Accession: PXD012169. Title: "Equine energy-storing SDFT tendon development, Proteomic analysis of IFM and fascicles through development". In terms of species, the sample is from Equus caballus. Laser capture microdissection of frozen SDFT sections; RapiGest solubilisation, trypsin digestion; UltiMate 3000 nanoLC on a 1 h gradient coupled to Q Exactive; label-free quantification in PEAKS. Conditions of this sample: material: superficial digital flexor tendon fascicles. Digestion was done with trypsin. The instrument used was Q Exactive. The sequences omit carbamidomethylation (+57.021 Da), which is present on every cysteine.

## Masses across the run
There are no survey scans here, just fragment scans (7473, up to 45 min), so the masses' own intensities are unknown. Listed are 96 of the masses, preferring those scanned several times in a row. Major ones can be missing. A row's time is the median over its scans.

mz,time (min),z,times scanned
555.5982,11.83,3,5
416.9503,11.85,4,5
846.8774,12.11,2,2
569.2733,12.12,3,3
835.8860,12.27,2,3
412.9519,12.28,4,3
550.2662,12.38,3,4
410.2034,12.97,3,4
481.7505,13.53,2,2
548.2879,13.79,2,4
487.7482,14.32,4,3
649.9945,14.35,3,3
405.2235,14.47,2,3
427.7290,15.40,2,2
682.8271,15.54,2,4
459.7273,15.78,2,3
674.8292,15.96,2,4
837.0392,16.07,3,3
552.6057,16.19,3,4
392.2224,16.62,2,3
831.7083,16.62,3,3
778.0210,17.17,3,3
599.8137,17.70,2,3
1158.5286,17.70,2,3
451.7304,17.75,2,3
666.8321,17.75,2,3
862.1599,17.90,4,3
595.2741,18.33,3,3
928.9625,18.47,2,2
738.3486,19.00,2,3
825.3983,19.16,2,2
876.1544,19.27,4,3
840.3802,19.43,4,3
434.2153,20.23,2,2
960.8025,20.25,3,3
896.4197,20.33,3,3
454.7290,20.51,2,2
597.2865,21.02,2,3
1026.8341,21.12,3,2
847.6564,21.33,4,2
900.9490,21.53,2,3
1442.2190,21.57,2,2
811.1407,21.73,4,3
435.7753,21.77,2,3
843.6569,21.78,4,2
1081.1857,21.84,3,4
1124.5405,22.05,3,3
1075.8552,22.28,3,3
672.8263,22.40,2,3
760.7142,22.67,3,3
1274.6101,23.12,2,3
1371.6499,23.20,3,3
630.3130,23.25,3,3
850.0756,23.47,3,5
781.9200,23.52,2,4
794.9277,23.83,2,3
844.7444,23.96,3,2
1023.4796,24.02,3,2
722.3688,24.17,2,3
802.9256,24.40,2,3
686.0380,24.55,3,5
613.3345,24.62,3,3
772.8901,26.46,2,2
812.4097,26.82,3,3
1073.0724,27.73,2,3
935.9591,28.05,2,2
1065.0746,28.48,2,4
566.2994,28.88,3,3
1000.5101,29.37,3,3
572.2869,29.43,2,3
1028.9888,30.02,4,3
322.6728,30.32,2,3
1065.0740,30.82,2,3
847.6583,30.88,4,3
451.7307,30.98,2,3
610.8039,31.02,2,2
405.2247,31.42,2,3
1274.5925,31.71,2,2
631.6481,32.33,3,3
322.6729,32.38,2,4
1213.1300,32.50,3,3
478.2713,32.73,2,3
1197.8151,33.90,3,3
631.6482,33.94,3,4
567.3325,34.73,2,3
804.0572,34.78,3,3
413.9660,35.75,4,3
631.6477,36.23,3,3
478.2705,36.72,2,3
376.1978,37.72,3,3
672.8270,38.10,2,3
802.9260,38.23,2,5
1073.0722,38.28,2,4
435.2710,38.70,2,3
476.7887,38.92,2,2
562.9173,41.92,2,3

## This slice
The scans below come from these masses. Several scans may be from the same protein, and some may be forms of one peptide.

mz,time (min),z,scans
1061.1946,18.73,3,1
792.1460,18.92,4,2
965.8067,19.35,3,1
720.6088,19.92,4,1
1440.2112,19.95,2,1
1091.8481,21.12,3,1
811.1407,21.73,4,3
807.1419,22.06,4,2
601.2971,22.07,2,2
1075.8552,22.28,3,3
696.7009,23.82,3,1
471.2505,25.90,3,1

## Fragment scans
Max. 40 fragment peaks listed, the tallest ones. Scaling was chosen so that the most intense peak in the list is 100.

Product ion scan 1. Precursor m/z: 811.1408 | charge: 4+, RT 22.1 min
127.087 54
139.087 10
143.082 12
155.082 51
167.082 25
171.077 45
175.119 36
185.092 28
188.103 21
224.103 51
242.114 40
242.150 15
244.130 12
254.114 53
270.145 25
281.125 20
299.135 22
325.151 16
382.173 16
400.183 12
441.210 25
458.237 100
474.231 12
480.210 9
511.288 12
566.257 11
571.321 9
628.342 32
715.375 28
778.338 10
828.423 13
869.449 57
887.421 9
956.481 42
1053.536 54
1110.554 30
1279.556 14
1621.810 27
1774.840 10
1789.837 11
Top candidate: not identified

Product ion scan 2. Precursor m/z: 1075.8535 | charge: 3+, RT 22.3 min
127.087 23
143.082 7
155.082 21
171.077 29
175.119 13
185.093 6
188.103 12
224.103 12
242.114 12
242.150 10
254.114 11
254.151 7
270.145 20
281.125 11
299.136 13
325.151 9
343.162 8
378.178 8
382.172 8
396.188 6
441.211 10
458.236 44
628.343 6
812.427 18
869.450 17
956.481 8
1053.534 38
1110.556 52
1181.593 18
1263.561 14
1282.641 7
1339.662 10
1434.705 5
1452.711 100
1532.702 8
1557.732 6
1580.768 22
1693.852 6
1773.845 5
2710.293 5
Top candidate: GPSGPP[+15.9949]GPDGNKGEP[+15.9949]GVLGAP[+15.9949]GTAGPSGPSGLPGER (confidence 70%); or other (confidence 30%)
Explained peaks:
1452.711,y16
1110.556,y12
458.236,y4
1053.534,y11
171.077,int P[+15.9949]G
127.087,a2
1580.768,y18
155.082,b2
270.145,int P[+15.9949]GV
812.427,y8
1181.593,y13
869.450,y9
1263.561,b14
175.119,y1
299.136,b4
224.103,b3-H2O
242.114,b3
281.125,b4-H2O
242.150,int LGA
1339.662,y15
441.211,y4-NH3
325.151,int GPP[+15.9949]G
343.162,int AP[+15.9949]GT
378.178,b5-H2O
956.481,y10
1532.702,b17
1282.641,y14
143.082,int P[+15.9949]G-CO
1693.852,y19
628.343,y6
396.188,b5
185.093,int PS
1434.705,y16-H2O
1773.845,b20

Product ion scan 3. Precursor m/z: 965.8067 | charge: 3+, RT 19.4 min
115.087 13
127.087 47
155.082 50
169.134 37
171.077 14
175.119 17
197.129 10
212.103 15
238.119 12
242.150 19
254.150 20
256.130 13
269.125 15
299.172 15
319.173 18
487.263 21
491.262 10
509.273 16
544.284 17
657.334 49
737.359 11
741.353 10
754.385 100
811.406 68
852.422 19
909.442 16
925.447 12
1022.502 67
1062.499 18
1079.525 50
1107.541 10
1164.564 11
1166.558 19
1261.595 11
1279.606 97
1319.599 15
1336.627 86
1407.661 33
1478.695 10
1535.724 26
Top candidate: GP[+15.9949]KGENGPVGPTGPVGAAGP[+15.9949]SGPNGPP[+15.9949]GPAGSR (confidence 60%); or GPKGENGP[+15.9949]VGPTGPVGAAGP[+15.9949]SGPNGPP[+15.9949]GPAGSR (confidence 5%); or other (confidence 35%)
The doubt is over which residue is modified.
Explained peaks (top candidate):
754.385,y8
1279.606,y14
1336.627,y15
811.406,y9
1022.502,y11
1079.525,y12
155.082,int GP
657.334,y7
127.087,int GP-CO
169.134,int PV-CO
1407.661,y16
1535.724,y18
487.263,y5
254.150,int GPV
1166.558,y13
852.422,b9
242.150,int P[+15.9949]K
319.173,y3
1062.499,y12-NH3
544.284,y6
175.119,y1
509.273,int PVGPTG
909.442,b10
269.125,int NGP
1319.599,y15-NH3
299.172,b3
212.103,int PN
171.077,b2
256.130,int GPT
238.119,int GPT-H2O
925.447,y10
1164.564,b13
737.359,y8-NH3
1478.695,y17
1107.541,b12
197.129,int PV

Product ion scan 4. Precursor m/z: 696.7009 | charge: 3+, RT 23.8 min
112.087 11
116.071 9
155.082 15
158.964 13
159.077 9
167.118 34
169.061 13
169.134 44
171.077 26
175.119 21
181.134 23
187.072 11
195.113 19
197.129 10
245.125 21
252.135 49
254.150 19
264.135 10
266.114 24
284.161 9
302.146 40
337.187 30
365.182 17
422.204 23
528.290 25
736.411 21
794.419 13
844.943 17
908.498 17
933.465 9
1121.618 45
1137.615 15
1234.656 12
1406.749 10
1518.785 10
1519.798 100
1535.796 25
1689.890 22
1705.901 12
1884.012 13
Top candidate: no confident match

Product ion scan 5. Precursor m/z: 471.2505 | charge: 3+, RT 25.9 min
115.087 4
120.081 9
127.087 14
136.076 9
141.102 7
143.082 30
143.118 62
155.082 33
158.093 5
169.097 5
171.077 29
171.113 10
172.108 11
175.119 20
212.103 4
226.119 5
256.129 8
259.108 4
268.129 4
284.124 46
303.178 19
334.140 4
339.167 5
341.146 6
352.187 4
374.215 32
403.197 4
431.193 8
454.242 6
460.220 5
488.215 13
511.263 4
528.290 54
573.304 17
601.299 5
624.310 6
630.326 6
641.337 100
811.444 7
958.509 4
Top candidate: GLPGEFGLP[+15.9949]GPAGAR (confidence 90%)
Explained peaks:
641.337,y7
143.118,a2
528.290,y6
284.124,int PGE
155.082,int PG
374.215,y4
143.082,int P[+15.9949]G-CO
171.077,int P[+15.9949]G
175.119,y1
303.178,y3
573.304,a6
127.087,int PG-CO
488.215,int PGEFG
171.113,b2
120.081,imm. F
431.193,int PGEF
811.444,y9
141.102,int PA-CO
624.310,y7-NH3
454.242,y5-NH3
339.167,int P[+15.9949]GPA
226.119,int GPA
158.093,y1-NH3
169.097,int PA
601.299,b6
511.263,y6-NH3
334.140,int GEF
268.129,int P[+15.9949]GP
958.509,y10

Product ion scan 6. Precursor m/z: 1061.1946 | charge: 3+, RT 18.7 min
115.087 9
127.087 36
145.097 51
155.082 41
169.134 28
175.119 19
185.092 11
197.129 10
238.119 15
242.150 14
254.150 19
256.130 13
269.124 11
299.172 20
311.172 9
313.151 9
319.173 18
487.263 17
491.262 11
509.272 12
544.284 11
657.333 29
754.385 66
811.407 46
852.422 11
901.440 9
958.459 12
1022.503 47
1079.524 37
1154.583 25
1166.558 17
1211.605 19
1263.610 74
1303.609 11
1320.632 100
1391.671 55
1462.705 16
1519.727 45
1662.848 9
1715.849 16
Top candidate: no reliable match

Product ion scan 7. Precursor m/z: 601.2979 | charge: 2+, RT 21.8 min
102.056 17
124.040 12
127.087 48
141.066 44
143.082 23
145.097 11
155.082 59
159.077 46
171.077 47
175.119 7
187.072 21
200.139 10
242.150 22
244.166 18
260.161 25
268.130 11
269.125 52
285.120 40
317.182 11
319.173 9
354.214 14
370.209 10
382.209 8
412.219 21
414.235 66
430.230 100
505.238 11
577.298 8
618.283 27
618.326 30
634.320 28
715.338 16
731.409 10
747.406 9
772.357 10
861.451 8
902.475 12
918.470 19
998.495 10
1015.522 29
Top candidate: GEPGNIGFP[+15.9949]GP[+15.9949]K (confidence 75%); or other (confidence 25%)
Explained peaks:
430.230,y4
269.125,int PGN
159.077,a2
1015.522,y10
634.320,y6
260.161,y2
242.150,y2-H2O
187.072,b2
412.219,y4-H2O
918.470,y9
102.056,imm. E
317.182,y3
998.495,y10-NH3
772.357,b8
747.406,y7
861.451,y8
382.209,int PGNI
577.298,y5

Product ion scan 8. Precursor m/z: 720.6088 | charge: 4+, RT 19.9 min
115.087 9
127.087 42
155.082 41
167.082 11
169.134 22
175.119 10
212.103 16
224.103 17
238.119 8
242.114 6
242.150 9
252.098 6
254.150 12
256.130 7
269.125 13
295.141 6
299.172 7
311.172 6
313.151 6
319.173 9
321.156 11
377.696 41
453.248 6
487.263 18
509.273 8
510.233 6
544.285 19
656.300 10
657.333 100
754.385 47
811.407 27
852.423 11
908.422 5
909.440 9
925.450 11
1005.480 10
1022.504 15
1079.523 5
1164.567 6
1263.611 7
Top candidate: GP[+15.9949]KGENGPVGPTGPVGAAGPSGPNGPP[+15.9949]GPAGSR (confidence 65%); or other (confidence 35%)
Explained peaks:
657.333,y7
754.385,y8
127.087,int GP-CO
377.696,y8++
155.082,int GP
811.407,y9
544.285,y6
487.263,y5
224.103,int GPS-H2O
212.103,int PN
1022.504,y11
269.125,int NGP
254.150,int GPV
852.423,b9
925.450,y10
1005.480,y11-NH3
656.300,b7
175.119,y1
242.150,int P[+15.9949]K
319.173,y3
909.440,b10
238.119,int GPT-H2O
509.273,int PVGPTG
1263.611,y14
299.172,b3
256.130,int GPT
510.233,int PSGPNG
242.114,int GPS
311.172,int GPVG
1164.567,b13
313.151,int GPTG
453.248,int PVGAAG
908.422,y10-NH3
1079.523,y12

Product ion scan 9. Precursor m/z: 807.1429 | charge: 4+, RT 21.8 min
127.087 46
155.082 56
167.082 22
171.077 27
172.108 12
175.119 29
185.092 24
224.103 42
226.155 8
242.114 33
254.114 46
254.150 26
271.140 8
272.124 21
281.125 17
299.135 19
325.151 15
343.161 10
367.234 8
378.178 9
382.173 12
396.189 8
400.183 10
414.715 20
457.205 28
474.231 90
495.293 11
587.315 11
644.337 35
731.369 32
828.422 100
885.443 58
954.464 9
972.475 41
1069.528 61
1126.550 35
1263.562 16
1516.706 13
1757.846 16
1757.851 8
Top candidate: GPSGPP[+15.9949]GPDGNKGEPGVLGAP[+15.9949]GTAGPSGPSGLP[+15.9949]GER (confidence 30%); or other (confidence 70%)
Explained peaks:
828.422,y8
474.231,y4
1069.528,y11
885.443,y9
155.082,b2
254.114,int P[+15.9949]GT-H2O
127.087,a2
224.103,b3-H2O
972.475,y10
1126.550,y12
644.337,y6
242.114,b3
731.369,y7
175.119,y1
457.205,y4-NH3
171.077,int P[+15.9949]G
254.150,int PGV
185.092,int PS
167.082,int PS-H2O
272.124,int P[+15.9949]GT
414.715,y8++
299.135,b4
281.125,b4-H2O
1757.846,b20
1263.562,b14
325.151,int GPP[+15.9949]G
1516.706,b17
495.293,int PGVLGA
587.315,y5
343.161,int AP[+15.9949]GT
400.183,int P[+15.9949]GTAG
954.464,y10-H2O
378.178,b5-H2O
396.189,b5
367.234,int PGVL
271.140,a4

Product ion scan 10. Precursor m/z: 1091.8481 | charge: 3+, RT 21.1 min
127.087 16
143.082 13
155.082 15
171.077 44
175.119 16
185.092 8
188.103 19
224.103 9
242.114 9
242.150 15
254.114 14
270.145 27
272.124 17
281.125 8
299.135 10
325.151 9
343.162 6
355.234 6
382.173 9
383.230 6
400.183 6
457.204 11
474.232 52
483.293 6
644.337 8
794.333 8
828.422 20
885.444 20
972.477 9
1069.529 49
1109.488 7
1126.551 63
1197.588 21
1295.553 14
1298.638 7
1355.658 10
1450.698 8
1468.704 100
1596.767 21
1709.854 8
Top candidate: no reliable match

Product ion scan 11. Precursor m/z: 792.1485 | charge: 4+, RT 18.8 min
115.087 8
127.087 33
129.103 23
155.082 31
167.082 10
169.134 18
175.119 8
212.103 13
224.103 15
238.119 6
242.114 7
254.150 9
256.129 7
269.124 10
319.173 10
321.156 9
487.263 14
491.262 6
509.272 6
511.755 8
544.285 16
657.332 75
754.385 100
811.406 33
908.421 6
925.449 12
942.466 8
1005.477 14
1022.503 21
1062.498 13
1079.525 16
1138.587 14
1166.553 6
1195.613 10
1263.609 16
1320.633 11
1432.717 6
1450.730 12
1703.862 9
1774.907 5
Top candidate: GTKGP[+15.9949]KGENGPVGPTGPVGAAGPSGPNGPP[+15.9949]GPAGSR (confidence 40%); or other (confidence 60%)
Explained peaks:
754.385,y8
657.332,y7
811.406,y9
127.087,int GP-CO
155.082,int GP
1022.503,y11
1079.525,y12
544.285,y6
1263.609,y14
224.103,int GPS-H2O
1005.477,y11-NH3
1138.587,b12
487.263,y5
212.103,int PN
1062.498,y12-NH3
925.449,y10
1450.730,b16
1320.633,y15
269.124,int NGP
1195.613,b13
319.173,y3
254.150,int GPV
1703.862,b19
511.755,y11++
175.119,y1
942.466,b10
242.114,int GPS
256.129,int GPT
1432.717,b16-H2O
238.119,int GPT-H2O
509.272,int PVGPTG
908.421,y10-NH3
1166.553,y13
1774.907,b20

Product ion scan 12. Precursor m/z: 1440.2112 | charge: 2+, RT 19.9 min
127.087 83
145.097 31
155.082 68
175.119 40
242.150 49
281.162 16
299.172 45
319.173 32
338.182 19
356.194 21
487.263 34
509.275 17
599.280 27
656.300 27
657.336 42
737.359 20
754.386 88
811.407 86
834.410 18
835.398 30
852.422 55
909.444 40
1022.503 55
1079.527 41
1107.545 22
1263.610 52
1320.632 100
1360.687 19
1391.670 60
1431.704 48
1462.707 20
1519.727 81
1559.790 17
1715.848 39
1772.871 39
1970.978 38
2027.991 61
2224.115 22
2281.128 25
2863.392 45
Top candidate: none found

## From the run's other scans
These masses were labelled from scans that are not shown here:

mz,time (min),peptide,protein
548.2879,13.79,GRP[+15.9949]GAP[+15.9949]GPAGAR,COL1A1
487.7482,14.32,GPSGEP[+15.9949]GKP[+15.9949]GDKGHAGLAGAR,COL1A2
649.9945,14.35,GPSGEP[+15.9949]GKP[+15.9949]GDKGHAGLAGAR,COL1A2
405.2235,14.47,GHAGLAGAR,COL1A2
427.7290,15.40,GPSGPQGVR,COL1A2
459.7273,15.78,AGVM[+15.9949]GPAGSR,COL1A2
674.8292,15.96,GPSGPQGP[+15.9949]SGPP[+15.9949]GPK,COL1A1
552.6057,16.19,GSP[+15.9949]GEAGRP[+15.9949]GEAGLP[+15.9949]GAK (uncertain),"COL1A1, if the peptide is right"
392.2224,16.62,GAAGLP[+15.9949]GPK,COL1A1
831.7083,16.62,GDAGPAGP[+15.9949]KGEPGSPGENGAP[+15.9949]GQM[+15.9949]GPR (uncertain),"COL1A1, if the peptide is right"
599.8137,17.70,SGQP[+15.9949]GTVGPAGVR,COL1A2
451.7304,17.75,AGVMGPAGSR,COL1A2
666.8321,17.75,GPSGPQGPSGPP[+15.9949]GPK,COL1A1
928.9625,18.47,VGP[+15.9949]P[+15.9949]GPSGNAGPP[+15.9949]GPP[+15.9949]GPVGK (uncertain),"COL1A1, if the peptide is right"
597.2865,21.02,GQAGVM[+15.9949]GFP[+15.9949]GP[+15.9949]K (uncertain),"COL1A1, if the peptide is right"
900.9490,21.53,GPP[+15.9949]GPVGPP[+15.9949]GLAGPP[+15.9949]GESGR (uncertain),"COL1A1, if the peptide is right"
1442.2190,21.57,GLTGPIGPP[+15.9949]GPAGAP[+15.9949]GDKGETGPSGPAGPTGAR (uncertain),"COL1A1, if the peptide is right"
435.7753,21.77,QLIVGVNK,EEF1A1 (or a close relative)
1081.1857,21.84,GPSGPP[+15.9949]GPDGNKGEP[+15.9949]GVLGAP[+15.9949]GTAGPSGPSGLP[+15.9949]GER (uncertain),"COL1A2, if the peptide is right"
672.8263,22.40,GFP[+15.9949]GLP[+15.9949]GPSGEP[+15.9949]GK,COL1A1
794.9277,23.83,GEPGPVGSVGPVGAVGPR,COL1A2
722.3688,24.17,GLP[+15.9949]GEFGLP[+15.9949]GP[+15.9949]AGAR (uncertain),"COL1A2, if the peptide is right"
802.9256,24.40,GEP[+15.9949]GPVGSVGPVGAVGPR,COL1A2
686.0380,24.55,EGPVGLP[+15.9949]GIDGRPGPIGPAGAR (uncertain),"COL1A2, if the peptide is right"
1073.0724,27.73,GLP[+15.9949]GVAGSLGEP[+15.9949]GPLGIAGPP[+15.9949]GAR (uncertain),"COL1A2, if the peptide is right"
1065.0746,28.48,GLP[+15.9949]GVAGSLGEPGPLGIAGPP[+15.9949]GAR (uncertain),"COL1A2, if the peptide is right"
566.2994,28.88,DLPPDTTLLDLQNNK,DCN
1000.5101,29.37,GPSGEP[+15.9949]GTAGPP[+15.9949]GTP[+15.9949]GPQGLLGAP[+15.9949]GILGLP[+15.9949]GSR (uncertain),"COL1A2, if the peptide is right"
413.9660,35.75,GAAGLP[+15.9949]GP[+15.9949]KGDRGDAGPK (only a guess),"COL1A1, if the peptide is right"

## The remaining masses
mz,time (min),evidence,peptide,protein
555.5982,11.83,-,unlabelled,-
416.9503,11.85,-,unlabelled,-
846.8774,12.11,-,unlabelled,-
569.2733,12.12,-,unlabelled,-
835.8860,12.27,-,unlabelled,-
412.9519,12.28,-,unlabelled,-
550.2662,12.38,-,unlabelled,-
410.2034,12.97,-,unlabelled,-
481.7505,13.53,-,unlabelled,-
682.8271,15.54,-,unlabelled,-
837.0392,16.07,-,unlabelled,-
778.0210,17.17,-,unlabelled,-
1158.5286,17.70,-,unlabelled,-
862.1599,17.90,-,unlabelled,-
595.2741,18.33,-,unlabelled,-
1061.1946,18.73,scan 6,unlabelled,-
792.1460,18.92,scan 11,GTKGP[+15.9949]KGENGPVGPTGPVGAAGPSGPNGPP[+15.9949]GPAGSR (only a guess),"COL1A2, if the peptide is right"
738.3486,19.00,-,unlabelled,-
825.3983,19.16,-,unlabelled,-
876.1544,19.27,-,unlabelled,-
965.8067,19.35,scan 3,GP[+15.9949]KGENGPVGPTGPVGAAGP[+15.9949]SGPNGPP[+15.9949]GPAGSR (uncertain),"COL1A2, if the peptide is right"
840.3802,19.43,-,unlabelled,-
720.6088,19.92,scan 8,GP[+15.9949]KGENGPVGPTGPVGAAGPSGPNGPP[+15.9949]GPAGSR (uncertain),"COL1A2, if the peptide is right"
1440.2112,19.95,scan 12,unlabelled,-
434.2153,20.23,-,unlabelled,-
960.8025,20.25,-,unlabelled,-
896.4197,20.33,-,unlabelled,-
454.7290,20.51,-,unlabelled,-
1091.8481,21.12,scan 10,unlabelled,-
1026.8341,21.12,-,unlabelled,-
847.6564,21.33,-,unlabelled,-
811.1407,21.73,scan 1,unlabelled,-
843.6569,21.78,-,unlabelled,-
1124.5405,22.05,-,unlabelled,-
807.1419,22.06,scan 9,GPSGPP[+15.9949]GPDGNKGEPGVLGAP[+15.9949]GTAGPSGPSGLP[+15.9949]GER (only a guess),"COL1A2, if the peptide is right"
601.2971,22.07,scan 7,GEPGNIGFP[+15.9949]GP[+15.9949]K (uncertain),"COL1A2, if the peptide is right"
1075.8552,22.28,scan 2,GPSGPP[+15.9949]GPDGNKGEP[+15.9949]GVLGAP[+15.9949]GTAGPSGPSGLPGER (uncertain),"COL1A2, if the peptide is right"
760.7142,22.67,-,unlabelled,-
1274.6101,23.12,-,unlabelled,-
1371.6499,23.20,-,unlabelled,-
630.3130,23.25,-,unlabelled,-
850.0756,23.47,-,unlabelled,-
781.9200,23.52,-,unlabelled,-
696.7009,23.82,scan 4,unlabelled,-
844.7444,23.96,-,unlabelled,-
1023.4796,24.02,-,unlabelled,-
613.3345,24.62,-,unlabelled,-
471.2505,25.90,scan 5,GLPGEFGLP[+15.9949]GPAGAR,COL1A2
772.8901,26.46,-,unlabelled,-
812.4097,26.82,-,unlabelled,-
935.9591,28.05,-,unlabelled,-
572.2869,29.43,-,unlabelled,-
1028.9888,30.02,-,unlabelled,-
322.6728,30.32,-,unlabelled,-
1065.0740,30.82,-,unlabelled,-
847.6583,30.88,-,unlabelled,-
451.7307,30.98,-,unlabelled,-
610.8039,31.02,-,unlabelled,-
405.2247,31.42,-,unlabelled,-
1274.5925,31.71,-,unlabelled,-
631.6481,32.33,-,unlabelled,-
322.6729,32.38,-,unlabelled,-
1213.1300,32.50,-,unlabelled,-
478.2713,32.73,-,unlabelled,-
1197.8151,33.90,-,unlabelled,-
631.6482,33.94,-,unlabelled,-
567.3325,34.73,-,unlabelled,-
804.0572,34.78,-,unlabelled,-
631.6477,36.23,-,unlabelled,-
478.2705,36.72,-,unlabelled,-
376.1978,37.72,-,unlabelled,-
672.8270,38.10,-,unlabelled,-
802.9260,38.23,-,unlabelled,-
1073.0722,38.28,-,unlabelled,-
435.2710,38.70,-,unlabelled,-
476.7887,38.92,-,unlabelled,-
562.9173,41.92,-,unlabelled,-